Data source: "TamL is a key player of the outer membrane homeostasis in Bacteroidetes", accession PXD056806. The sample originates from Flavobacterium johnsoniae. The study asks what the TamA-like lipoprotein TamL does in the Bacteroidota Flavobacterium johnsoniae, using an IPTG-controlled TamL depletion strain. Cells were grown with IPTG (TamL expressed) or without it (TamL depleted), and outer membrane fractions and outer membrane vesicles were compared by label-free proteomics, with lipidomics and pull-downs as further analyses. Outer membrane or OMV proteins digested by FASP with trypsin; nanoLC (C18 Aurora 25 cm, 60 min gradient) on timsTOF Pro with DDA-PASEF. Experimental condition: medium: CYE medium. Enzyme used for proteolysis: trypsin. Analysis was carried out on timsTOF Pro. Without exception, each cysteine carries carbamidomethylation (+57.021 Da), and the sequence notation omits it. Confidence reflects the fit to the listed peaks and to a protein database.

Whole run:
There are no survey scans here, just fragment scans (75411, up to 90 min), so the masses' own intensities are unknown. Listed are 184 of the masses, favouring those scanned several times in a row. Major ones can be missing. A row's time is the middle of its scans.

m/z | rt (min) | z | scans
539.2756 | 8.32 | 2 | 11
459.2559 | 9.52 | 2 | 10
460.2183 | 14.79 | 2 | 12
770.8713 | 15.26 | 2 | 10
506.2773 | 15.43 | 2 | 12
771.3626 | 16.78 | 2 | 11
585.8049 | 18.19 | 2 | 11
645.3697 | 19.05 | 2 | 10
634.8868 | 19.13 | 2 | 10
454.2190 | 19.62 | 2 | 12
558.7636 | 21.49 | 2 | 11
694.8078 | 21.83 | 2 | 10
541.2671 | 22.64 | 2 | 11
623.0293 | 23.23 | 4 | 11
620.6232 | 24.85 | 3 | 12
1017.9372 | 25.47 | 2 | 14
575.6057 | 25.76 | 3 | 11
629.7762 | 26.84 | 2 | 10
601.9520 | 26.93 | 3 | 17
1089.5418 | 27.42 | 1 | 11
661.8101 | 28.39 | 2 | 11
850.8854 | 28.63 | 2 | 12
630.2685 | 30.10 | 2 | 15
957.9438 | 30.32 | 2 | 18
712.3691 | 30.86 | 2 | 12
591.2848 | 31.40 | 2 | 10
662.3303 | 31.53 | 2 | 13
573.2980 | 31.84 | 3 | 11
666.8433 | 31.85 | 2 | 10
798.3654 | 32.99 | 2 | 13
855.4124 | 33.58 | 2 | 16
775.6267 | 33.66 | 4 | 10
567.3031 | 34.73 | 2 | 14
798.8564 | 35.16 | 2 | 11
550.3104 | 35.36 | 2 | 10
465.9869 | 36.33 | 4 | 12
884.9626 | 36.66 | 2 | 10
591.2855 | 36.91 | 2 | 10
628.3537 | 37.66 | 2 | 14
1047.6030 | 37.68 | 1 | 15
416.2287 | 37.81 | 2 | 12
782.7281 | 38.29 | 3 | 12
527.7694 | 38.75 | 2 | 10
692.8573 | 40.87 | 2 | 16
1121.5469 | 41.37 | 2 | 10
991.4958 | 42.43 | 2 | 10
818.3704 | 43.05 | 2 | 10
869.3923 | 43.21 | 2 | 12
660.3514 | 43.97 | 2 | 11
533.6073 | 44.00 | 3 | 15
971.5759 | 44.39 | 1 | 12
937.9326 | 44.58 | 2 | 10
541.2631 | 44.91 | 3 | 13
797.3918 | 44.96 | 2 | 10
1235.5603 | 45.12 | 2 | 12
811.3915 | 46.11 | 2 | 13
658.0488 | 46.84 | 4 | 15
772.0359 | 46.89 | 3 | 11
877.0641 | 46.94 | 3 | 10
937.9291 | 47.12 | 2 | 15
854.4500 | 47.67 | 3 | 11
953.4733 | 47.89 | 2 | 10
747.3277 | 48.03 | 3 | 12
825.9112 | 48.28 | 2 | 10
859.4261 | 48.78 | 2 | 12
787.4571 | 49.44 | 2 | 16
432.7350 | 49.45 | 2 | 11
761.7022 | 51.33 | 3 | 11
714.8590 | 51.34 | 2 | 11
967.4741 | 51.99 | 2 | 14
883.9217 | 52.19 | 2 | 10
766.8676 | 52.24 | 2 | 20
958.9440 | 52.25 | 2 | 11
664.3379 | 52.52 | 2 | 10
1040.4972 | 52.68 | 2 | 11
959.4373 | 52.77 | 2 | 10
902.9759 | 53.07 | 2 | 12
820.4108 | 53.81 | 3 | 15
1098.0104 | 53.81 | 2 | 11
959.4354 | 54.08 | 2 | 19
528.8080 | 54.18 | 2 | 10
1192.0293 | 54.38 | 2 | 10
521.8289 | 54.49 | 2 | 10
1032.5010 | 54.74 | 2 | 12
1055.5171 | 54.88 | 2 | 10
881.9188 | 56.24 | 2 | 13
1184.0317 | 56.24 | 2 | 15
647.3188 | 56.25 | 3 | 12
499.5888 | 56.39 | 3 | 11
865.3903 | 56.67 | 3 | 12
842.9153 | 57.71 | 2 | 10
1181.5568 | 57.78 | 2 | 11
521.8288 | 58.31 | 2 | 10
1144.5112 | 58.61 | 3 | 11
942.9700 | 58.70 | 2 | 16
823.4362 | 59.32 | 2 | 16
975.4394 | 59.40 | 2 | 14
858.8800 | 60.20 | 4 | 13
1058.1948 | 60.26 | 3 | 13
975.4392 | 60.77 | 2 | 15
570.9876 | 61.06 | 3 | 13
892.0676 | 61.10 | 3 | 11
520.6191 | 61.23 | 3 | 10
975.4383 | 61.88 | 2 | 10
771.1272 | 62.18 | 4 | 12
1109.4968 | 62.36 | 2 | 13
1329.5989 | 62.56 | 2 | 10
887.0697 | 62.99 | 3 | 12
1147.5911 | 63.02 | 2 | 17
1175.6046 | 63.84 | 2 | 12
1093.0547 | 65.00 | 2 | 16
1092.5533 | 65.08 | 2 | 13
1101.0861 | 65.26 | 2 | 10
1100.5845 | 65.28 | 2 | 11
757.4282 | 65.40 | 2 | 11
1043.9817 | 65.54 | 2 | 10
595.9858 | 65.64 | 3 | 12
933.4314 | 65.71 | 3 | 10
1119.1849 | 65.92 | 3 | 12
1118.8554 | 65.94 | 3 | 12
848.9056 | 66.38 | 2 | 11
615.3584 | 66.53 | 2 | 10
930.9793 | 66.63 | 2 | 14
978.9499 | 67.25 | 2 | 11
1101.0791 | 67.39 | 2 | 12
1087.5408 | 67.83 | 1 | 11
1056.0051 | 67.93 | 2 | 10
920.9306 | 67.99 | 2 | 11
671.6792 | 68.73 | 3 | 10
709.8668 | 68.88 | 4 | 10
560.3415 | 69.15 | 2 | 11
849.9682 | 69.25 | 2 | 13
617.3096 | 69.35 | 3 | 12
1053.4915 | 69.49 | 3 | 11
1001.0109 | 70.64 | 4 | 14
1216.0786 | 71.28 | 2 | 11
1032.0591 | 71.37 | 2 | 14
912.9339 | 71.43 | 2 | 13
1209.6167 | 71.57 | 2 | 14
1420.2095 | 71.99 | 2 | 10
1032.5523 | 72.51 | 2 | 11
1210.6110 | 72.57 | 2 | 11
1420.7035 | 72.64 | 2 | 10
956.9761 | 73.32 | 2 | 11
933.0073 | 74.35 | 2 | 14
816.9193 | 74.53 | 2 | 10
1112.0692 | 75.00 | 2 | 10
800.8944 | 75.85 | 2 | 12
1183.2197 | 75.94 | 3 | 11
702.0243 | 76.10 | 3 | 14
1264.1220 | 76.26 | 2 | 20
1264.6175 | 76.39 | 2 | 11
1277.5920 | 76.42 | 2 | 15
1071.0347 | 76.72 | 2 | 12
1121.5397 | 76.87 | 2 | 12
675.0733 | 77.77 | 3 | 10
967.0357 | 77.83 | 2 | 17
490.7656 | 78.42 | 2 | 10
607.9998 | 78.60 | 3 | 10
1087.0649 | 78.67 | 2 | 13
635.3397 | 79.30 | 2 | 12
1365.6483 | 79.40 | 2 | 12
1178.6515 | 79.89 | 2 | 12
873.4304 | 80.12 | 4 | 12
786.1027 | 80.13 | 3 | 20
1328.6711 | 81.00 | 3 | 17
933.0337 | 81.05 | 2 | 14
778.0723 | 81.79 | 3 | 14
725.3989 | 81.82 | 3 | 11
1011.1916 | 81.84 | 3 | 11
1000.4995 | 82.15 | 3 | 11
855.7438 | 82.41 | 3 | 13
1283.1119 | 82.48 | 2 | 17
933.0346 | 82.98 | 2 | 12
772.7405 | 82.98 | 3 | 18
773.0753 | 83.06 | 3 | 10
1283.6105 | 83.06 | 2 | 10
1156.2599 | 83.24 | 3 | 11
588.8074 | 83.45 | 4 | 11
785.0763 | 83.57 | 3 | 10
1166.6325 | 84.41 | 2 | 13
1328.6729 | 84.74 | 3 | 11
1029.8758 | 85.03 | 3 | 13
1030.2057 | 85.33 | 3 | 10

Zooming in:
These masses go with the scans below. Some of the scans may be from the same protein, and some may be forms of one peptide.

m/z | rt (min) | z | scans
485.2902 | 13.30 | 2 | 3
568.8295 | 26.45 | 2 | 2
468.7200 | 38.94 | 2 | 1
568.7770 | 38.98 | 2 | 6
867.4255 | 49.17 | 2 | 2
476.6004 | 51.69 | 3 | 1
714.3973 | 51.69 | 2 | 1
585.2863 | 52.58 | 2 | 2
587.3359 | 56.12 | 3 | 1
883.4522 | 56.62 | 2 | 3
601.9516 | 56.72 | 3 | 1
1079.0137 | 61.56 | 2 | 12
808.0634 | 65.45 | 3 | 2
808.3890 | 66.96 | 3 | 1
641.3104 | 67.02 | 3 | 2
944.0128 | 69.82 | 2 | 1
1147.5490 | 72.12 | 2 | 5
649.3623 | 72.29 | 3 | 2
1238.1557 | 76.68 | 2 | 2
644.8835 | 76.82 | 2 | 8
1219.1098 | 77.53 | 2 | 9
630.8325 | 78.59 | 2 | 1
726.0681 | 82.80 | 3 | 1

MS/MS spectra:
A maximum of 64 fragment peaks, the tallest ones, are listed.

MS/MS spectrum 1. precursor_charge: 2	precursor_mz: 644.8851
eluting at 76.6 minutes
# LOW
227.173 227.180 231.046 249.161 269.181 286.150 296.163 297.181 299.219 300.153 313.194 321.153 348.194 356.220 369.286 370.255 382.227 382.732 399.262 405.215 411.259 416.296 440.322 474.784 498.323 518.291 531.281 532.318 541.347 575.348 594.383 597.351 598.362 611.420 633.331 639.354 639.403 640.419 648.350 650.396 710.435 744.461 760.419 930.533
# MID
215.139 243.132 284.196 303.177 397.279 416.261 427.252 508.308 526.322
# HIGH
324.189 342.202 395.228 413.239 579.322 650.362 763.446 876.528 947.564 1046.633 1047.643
Match: EIVALIAYIQR
Assignment confidence: 99%
Fragment ions:
215.139: a2
227.173: LI internal
243.132: b2
284.196: IVA internal
286.150: y2-NH3
303.177: y2
324.189: b3-H2O
342.202: b3
382.227: y6^2
395.228: b4-H2O
397.279: IVAL internal
405.215: YIQ internal
413.239: b4
416.261: y3
508.308: b5-H2O
526.322: b5
579.322: y4
633.331: y5-NH3
639.403: b6
650.362: y5
710.435: b7
763.446: y6
876.528: y7
930.533: y8-NH3
947.564: y8
1046.633: y9
1047.643: y9+i

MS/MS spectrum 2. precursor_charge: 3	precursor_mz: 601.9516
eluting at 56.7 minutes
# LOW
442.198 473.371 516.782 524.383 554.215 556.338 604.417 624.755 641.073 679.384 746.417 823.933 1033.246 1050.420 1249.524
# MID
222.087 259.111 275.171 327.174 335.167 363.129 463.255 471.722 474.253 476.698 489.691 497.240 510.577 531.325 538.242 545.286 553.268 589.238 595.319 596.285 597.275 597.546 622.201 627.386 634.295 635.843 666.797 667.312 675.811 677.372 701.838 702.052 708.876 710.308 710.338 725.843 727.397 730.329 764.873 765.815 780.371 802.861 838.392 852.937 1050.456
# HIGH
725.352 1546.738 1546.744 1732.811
Match: AGEPVEDELAQAPALQK + a calcium ion in place of two protons (+37.947 Da) (site open)
Assignment confidence: 90%
Fragment ions:
275.171: y2
556.338: y5
596.285: precursor-NH3^3
627.386: y6
666.797: y12-H2O^2
667.312: y12-NH3^2
675.811: y12^2
725.352: y13^2
764.873: y14-H2O^2
838.392: y15^2
1546.744: y14
1732.811: y16

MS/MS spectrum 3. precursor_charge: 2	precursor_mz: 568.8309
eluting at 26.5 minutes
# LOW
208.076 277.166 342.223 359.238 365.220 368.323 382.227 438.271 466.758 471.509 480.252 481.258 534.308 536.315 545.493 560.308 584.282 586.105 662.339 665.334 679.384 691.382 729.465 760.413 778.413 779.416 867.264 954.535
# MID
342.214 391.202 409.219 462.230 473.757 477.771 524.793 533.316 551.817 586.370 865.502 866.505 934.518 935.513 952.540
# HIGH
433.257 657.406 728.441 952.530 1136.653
Match: AISHAANILAR
Assignment confidence: 99%
Fragment ions:
342.214: y3-NH3
359.238: y3
391.202: b4-H2O
409.219: b4
433.257: y8^2
480.252: b5
524.793: y10-NH3^2
533.316: y10^2
560.308: precursor-NH3^2
586.370: y5
657.406: y6
665.334: b7
728.441: y7
760.413: b8-H2O
778.413: b8
779.416: b8+i
865.502: y8
866.505: y8+i
934.518: y9-H2O
935.513: y9-NH3
952.530: y9
1136.653: precursor

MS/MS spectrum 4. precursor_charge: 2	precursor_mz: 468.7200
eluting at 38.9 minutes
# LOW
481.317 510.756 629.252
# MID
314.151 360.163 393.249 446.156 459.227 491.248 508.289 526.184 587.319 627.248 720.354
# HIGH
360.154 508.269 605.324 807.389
Match: ESDPDFVK
Assignment confidence: 99%
Fragment ions:
360.154: PDF internal
393.249: y3
491.248: y4-NH3
508.269: y4
526.184: b5-H2O
587.319: y5-H2O
605.324: y5
720.354: y6
807.389: y7

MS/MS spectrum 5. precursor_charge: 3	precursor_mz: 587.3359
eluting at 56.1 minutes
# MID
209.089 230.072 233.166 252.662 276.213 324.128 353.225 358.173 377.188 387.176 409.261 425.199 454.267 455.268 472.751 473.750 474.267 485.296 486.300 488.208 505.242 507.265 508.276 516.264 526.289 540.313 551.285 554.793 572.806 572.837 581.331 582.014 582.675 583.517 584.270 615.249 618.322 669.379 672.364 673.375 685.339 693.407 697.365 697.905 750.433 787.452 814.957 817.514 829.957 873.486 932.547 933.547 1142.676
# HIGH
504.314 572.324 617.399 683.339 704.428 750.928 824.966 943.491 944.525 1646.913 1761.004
Match: LFDNKPLDISLTQKK
Assignment confidence: 99%
Fragment ions:
233.166: a2
252.662: y4^2
358.173: b3-H2O
409.261: y7^2
454.267: KPLD internal
486.300: y4-H2O
504.314: y4
505.242: FDNK internal
526.289: PLDIS internal
581.331: precursor-H2O^3
617.399: y5
618.322: b5
697.365: b6-H2O
704.428: y6
750.433: y13^2
814.957: y14-H2O^2
817.514: y7
932.547: y8
943.491: b8
1142.676: y10
1646.913: y14

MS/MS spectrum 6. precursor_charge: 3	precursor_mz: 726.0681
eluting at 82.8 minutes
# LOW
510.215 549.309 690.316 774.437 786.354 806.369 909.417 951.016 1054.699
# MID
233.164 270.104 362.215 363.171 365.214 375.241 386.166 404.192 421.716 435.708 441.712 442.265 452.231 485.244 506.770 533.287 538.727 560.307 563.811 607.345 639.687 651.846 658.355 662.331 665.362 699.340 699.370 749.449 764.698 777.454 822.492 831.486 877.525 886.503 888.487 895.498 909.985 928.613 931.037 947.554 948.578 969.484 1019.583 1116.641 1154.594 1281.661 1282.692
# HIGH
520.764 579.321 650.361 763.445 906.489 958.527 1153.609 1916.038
Against scan 1, the neutral mass is about 887.43 Da heavier. Recurring here: that scan's y4, y5, y6 and y8.
Match: FIPMNEREIVALIAYIQR
Assignment confidence: 90%
Fragment ions:
233.164: a2
579.321: y4
650.361: y5
763.445: y6
909.985: y15^2
947.554: y8
958.527: y16^2
1916.038: y16

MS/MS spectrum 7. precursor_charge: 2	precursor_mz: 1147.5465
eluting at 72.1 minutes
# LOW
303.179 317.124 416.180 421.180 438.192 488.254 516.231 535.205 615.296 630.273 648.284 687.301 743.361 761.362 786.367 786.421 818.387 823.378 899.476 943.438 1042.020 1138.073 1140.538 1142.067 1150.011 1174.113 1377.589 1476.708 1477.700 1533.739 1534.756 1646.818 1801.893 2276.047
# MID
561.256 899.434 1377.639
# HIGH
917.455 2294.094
Match: MNAMISLGVPYSAQDVENAQR
Assignment confidence: 90%
Fragment ions:
303.179: y2
317.124: b3
488.254: y4
561.256: b5
630.273: b6-H2O
648.284: b6
743.361: b7-H2O
761.362: b7
818.387: b8
899.434: b9-H2O
917.455: b9
1377.639: y12
1476.708: y13
1477.700: y13+i
1533.739: y14
1646.818: y15
2294.094: precursor

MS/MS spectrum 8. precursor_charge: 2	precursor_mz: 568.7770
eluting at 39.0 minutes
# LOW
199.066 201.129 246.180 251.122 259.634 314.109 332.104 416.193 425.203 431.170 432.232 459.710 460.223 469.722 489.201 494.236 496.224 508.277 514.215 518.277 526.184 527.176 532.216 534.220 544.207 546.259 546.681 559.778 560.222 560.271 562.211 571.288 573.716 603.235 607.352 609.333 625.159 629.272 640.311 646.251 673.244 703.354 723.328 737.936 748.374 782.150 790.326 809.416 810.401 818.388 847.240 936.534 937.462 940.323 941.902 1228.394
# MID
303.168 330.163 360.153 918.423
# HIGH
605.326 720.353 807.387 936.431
Compared with scan 4, the neutral mass is about 200.11 Da heavier. Recurring here: that scan's y4, y5, y6 and y7.
Match: SLESDPDFVK
Assignment confidence: 99%
Fragment ions:
246.180: y2
303.168: y5^2
330.163: b3
332.104: ESD internal
360.153: PDF internal
459.710: y8-H2O^2
508.277: y4
514.215: b5-H2O
532.216: b5
559.778: precursor-H2O^2
560.271: precursor-NH3^2
605.326: y5
629.272: b6
720.353: y6
807.387: y7
918.423: y8-H2O
936.431: y8

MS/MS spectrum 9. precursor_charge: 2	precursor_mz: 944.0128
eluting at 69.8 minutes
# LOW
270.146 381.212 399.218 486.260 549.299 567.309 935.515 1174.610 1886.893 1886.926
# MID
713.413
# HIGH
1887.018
Match: PTISSVKPYTPLELEGR
Assignment confidence: 60%
Fragment ions:
381.212: b4-H2O
399.218: b4
486.260: b5
567.309: b6-H2O
713.413: b7
935.515: precursor-NH3^2
1174.610: y10
1887.018: precursor

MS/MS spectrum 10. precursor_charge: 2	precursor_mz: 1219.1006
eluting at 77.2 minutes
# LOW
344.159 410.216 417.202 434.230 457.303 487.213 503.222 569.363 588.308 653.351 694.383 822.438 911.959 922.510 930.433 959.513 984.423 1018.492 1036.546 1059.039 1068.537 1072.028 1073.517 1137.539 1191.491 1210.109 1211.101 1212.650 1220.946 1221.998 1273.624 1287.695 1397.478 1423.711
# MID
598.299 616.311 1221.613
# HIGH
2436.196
Match: NGMISLPDTSGTNIDVQIFDTAK
Assignment confidence: 90%
Fragment ions:
417.202: y4-NH3
434.230: y4
503.222: b5
598.299: b6-H2O
616.311: b6
694.383: y6
822.438: y7
1036.546: y9
1059.039: y20-H2O^2
1073.517: b11
1210.109: precursor-H2O^2

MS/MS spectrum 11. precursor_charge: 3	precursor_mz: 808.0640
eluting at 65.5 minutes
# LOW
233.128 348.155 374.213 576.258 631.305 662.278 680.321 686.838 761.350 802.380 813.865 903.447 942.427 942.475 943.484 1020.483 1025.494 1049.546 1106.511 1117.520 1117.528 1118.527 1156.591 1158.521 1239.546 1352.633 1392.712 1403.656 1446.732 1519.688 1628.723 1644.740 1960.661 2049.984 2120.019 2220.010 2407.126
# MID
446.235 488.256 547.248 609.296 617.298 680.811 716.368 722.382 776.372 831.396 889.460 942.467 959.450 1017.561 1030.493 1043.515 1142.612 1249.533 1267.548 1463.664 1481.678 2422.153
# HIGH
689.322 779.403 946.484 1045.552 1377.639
Compared with scan 7, this peptide measures about 128.09 Da heavier. Recurring here: scan 7's y4 and y12. Moved by the same mass: scan 7's b6 to 776.372 (b7 here), b7 to 889.460 (b8 here), b8 to 946.484 (b9 here), b9 to 1045.552 (b10 here).
Match: KMNAMISLGVPYSAQDVENAQR
Assignment confidence: 99%
Fragment ions:
348.155: PYS internal
374.213: y3
488.256: y4
547.248: PYSAQ internal
576.258: b5
617.298: y5
662.278: PYSAQD internal
680.321: y12-H2O^2
680.811: y12-NH3^2
689.322: y12^2
716.368: y6
776.372: b7
802.380: precursor-NH3^3
831.396: y7
889.460: b8
903.447: b17^2
942.427: y8-NH3
946.484: b9
959.450: y8
1017.561: a10
1030.493: y9
1045.552: b10
1117.520: y10
1118.527: y10+i
1142.612: b11
1377.639: y12
1392.712: b13
2120.019: b20
Apparently also in the isolation window: MEKPNTTFASCLTYGLYNQGK (3+), giving y4 446.235, y5 609.296, y6 722.382, y7 779.403, y8 942.467, b9 1020.483, y9 1043.515, y10 1156.591, b11 1267.548, y12 1403.656, b13 1481.678, b14 1644.740, b19 2220.010

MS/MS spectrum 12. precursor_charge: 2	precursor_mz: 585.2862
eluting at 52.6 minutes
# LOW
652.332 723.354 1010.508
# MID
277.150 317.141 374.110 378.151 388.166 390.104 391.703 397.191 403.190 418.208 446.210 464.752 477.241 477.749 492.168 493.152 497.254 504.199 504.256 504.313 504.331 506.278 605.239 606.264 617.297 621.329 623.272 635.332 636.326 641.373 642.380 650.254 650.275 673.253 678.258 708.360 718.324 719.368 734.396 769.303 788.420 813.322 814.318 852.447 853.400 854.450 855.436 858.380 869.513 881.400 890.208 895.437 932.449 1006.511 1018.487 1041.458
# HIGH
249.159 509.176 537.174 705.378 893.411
Match: YICNDFIPK
Assignment confidence: 98%
Fragment ions:
249.159: a2
277.150: b2
390.104: CND internal
504.313: y4
537.174: CNDF internal
813.322: b6
893.411: y7
1006.511: y8

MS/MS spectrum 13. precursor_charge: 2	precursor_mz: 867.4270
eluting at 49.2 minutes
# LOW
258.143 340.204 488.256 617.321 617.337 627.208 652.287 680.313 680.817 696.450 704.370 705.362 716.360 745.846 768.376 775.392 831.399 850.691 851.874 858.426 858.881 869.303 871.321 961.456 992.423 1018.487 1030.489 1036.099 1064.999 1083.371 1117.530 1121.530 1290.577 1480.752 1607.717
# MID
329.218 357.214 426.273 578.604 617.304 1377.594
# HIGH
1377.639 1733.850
Relative to scan 7, this peptide measures about 560.24 Da lighter. Shared peaks include scan 7's y4 and y12. Moved by the same mass: scan 7's b8 to 258.143 (b3 here), b9 to 357.214 (b4 here).
Match: SLGVPYSAQDVENAQR
Assignment confidence: 99%
Fragment ions:
258.143: b3
329.218: a4
357.214: b4
488.256: y4
617.304: y5
617.337: b6
680.313: y12-H2O^2
680.817: y12-NH3^2
704.370: b7
716.360: y6
775.392: b8
831.399: y7
858.426: precursor-H2O^2
1018.487: b10
1030.489: y9
1117.530: y10
1377.639: y12
1733.850: precursor

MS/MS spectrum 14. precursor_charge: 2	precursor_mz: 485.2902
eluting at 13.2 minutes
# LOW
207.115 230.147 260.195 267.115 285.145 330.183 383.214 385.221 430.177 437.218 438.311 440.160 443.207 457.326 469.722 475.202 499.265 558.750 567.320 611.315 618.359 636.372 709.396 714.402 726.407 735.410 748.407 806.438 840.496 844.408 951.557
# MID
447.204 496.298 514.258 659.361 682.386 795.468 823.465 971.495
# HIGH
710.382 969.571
Match: VREEPVLK
Assignment confidence: 95%
Fragment ions:
260.195: y2
385.221: b3
514.258: b4
611.315: b5
682.386: a6
710.382: b6
714.402: y6
795.468: a7
806.438: b7-NH3
823.465: b7
969.571: precursor

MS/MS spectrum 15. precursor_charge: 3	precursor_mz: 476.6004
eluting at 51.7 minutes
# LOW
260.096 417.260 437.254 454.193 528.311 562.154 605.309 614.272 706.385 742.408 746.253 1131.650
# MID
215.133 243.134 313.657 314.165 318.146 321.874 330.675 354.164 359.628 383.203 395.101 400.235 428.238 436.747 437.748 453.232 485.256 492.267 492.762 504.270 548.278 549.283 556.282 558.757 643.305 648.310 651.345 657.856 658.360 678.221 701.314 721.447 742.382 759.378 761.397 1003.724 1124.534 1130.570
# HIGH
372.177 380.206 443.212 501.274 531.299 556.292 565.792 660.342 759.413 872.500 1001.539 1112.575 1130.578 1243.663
Match: LAIEEIVENNKR
Assignment confidence: 99%
Fragment ions:
243.134: IE internal
330.675: y5^2
354.164: IEE-H2O internal
372.177: IEE internal
380.206: y6^2
400.235: y3-NH3
417.260: y3
428.238: y7-NH3^2
436.747: y7^2
443.212: AIEE internal
492.267: y8-H2O^2
492.762: y8-NH3^2
501.274: y8^2
531.299: y4
556.292: b5
565.792: y9^2
643.305: y5-NH3
657.856: y11^2
658.360: y11^2+i
660.342: y5
742.382: y6-NH3
759.413: y6
872.500: y7
1001.539: y8
1112.575: y9-H2O
1130.578: y9
1243.663: y10

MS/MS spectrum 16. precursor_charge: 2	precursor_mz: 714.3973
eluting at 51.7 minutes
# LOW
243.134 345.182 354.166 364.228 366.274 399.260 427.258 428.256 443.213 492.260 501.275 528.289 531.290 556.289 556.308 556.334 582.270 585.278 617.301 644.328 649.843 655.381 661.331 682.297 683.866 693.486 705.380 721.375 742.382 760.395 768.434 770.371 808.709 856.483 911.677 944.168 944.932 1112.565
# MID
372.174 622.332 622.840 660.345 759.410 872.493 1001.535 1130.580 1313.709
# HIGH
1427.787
Same neutral mass as scan 15, at another charge and at about the same time. The peaks in common include scan 15's b5, y4, y5, y6, y7, y8, y8^2 and y9.
Match: LAIEEIVENNKR
Assignment confidence: 99%
Fragment ions:
354.166: IEE-H2O internal
372.174: IEE internal
399.260: a4
427.258: b4
443.213: AIEE internal
492.260: y8-H2O^2
501.275: y8^2
531.290: y4
556.289: b5
622.332: y10^2
660.345: y5
705.380: precursor-H2O^2
742.382: y6-NH3
759.410: y6
872.493: y7
1001.535: y8
1112.565: y9-H2O
1130.580: y9
1427.787: precursor

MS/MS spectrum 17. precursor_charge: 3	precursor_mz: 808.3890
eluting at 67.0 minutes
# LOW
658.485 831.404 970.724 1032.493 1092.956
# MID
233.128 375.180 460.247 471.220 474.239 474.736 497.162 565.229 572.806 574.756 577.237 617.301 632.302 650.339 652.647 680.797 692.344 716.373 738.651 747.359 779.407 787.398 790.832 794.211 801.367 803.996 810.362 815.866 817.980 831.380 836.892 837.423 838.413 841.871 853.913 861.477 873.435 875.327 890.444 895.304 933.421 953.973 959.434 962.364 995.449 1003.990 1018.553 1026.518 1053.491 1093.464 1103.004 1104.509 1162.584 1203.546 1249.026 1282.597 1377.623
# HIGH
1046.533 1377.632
Against scan 11, the neutral mass is about 0.98 Da heavier. The peaks in common include that scan's y5, y6, y7 and y12. Moved by the same mass: scan 11's b5 to 577.237, b8 to 890.444, b10 to 1046.533.
Match: KMN[Deamidated]AMISLGVPYSAQDVENAQR
Assignment confidence: 75%
Fragment ions:
471.220: y8-H2O^2
474.239: b9^2
577.237: b5
617.301: y5
680.797: y12-NH3^2
716.373: y6
831.404: y7
873.435: b8-NH3
890.444: b8
1046.533: b10
1377.632: y12

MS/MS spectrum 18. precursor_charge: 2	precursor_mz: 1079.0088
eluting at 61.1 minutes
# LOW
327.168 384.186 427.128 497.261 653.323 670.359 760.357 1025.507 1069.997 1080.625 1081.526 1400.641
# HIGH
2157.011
Match: no peptide assigned

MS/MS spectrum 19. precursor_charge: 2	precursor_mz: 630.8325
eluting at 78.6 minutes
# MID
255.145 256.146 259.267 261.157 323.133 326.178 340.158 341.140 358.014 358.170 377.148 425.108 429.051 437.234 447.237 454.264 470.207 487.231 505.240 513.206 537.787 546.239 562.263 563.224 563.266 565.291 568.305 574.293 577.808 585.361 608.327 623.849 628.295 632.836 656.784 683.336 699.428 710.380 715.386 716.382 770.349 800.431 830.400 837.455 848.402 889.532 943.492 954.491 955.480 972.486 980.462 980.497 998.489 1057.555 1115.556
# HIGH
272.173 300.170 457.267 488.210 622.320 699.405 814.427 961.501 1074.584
Match: WLFDNKPLDI
Assignment confidence: 99%
Fragment ions:
272.173: a2
300.170: b2
358.170: DNK internal
377.148: FDN internal
447.237: b3
454.264: KPLD internal
457.267: y4
505.240: FDNK internal
537.787: y9^2
562.263: b4
565.291: b9^2
585.361: y5
622.320: precursor-NH3^2
699.405: y6
814.427: y7
943.492: y8-H2O
961.501: y8
1057.555: y9-NH3
1074.584: y9

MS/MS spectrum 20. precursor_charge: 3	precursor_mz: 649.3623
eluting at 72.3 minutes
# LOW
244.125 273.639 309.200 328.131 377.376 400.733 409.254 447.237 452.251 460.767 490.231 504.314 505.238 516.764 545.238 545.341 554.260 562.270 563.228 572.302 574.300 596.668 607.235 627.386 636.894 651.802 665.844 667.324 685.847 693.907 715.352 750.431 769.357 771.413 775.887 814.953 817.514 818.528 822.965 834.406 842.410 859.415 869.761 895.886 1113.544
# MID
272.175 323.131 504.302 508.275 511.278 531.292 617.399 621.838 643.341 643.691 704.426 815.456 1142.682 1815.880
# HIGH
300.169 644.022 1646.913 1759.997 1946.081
Compared with scan 5, the neutral mass is about 186.08 Da heavier. Recurring here: scan 5's y4, y5, y6, y7, y7^2, y10, y13^2 and y14.
Match: WLFDNKPLDISLTQKK
Assignment confidence: 99%
Fragment ions:
272.175: a2
300.169: b2
309.200: y5^2
409.254: y7^2
447.237: b3
490.231: LFDN internal
504.314: y4
505.238: FDNK internal
562.270: b4
617.399: y5
621.838: b10^2
627.386: y11-NH3^2
643.691: precursor-NH3^3
704.426: y6
750.431: y13^2
814.953: y14-H2O^2
815.456: y14-NH3^2
817.514: y7
1142.682: y10
1646.913: y14
1759.997: y15
1946.081: precursor

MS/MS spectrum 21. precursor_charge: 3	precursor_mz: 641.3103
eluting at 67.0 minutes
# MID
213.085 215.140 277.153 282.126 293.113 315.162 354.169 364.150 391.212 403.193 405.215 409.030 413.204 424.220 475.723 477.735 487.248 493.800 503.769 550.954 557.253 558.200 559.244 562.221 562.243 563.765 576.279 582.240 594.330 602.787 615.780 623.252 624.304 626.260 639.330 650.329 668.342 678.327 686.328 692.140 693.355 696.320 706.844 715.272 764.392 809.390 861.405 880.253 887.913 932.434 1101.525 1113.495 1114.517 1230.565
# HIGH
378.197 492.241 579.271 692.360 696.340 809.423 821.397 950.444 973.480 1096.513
Match: GKTDFFIYEELSNSGSK
Assignment confidence: 99%
Fragment ions:
277.153: IY internal
293.113: YE internal
364.150: TDF internal
378.197: y4
405.215: b7^2
424.220: FIY internal
475.723: y9^2
477.735: b8-H2O^2
492.241: y5
557.253: y10^2
562.243: y6-NH3
579.271: y6
615.780: b10^2
668.342: a6
678.327: b6-H2O
692.360: y7
696.340: b6
706.844: b12-H2O^2
809.390: y14-H2O^2
809.423: b7
821.397: y8
932.434: y9-H2O
950.444: y9
1101.525: b9
1113.495: y10
1230.565: b10

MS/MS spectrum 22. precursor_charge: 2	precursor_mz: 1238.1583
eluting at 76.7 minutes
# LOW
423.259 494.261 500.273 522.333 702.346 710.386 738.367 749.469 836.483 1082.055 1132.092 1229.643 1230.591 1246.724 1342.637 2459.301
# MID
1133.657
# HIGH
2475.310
Match: LTTTTGYFENTIPTVSGAVVYIK
Assignment confidence: 90%
Fragment ions:
423.259: y3
500.273: b5-H2O
522.333: y4
738.367: b7
749.469: y7
836.483: y8
1133.657: y11
1229.643: precursor-NH3^2
1246.724: y12
1342.637: b12
2475.310: precursor

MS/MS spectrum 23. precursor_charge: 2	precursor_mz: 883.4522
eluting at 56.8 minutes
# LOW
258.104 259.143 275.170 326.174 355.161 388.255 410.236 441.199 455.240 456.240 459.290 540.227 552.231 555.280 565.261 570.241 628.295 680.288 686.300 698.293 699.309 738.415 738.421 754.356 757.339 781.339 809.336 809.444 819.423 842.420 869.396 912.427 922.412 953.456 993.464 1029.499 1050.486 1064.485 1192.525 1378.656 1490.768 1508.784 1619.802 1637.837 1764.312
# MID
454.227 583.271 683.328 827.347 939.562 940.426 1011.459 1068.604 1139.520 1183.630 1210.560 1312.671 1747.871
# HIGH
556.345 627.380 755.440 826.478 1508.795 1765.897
Against scan 2, the neutral mass is about 37.94 Da lighter. The peaks in common include scan 2's y2, y5 and y6. Shifted by that mass, divided by the ion's charge: scan 2's y14 to 1508.795, y15^2 to 819.423.
Match: AGEPVEDELAQAPALQK
Assignment confidence: 99%
Fragment ions:
275.170: y2
355.161: b4
388.255: y3
410.236: PALQ internal
441.199: PVED internal
454.227: b5
459.290: y4
555.280: a6
556.345: y5
565.261: b6-H2O
570.241: PVEDE internal
583.271: b6
627.380: y6
680.288: b7-H2O
683.328: PVEDEL internal
698.293: b7
738.415: y7-NH3
755.440: y7
809.336: b8-H2O
809.444: y8-NH3
819.423: y15^2
826.478: y8
827.347: b8
912.427: a9
922.412: b9-H2O
939.562: y9
940.426: b9
1011.459: b10
1068.604: y10
1139.520: b11
1183.630: y11
1210.560: b12
1312.671: y12
1378.656: b14
1508.795: y14
1619.802: b16
1637.837: y15
1765.897: precursor

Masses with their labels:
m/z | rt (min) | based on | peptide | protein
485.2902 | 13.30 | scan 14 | VREEPVLK | cytochrome-c oxidase (A5FGW0)
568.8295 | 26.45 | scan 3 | AISHAANILAR | Uncharacterized protein (A0A1M5HM32)
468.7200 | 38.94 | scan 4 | ESDPDFVK | cytochrome-c oxidase (A5FGW0)
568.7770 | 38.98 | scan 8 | SLESDPDFVK | cytochrome-c oxidase (A5FGW0)
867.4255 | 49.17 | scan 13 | SLGVPYSAQDVENAQR | cytochrome-c oxidase (A5FGW0)
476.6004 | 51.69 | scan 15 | LAIEEIVENNKR | Uncharacterized protein (A0A1M5HM32)
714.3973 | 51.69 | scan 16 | LAIEEIVENNKR | Uncharacterized protein (A0A1M5HM32)
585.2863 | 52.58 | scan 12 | YICNDFIPK | DUF4249 domain-containing protein (A0A1M5PXD9)
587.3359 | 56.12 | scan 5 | LFDNKPLDISLTQKK | cytochrome-c oxidase (A5FGW0)
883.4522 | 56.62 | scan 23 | AGEPVEDELAQAPALQK | cytochrome-c oxidase (A5FGW0)
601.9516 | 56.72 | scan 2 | AGEPVEDELAQAPALQK + a calcium ion in place of two protons (+37.947 Da) (site open) | cytochrome-c oxidase (A5FGW0)
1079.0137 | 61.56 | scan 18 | no label | -
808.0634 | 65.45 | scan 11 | KMNAMISLGVPYSAQDVENAQR | cytochrome-c oxidase (A5FGW0)
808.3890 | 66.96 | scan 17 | KMN[Deamidated]AMISLGVPYSAQDVENAQR (uncertain) | cytochrome-c oxidase (A5FGW0), if the peptide is right
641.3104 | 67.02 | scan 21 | GKTDFFIYEELSNSGSK | Uncharacterized protein (A0A1M5HM32)
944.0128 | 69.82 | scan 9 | PTISSVKPYTPLELEGR (uncertain) | cytochrome-c oxidase (A5FGW0), if the peptide is right
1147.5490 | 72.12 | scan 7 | MNAMISLGVPYSAQDVENAQR | cytochrome-c oxidase (A5FGW0)
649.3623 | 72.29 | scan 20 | WLFDNKPLDISLTQKK | cytochrome-c oxidase (A5FGW0)
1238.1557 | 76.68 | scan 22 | LTTTTGYFENTIPTVSGAVVYIK | DUF4249 domain-containing protein (A0A1M5PXD9)
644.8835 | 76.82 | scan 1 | EIVALIAYIQR | cytochrome-c oxidase (A5FGW0)
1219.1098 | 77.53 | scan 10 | NGMISLPDTSGTNIDVQIFDTAK | Uncharacterized protein (A0A1M5HM32)
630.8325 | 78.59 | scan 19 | WLFDNKPLDI | cytochrome-c oxidase (A5FGW0)
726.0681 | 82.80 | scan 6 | FIPMNEREIVALIAYIQR | cytochrome-c oxidase (A5FGW0)

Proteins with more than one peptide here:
- Scans 1, 2, 4, 5, 6, 7, 8, 11, 13, 14, 19, 20 and 23: 12 peptides of cytochrome-c oxidase (Fjoh_2537, A5FGW0). These scans cover residues 300-307, 460-476, 626-662, 674-683 and 699-716 of its 727 residues. Scans 9 and 17 may belong here too.
- Scans 3, 10, 15, 16 and 21: 4 peptides of Uncharacterized protein (SAMN05444388_101917, A0A1M5HM32). These scans cover residues 185-195, 226-237, 302-318 and 331-353 of its 559 residues.
- Scans 12 and 22: 2 peptides of DUF4249 domain-containing protein (SAMN05444388_10681, A0A1M5PXD9). These scans cover residues 55-77 and 95-103 of its 273 residues.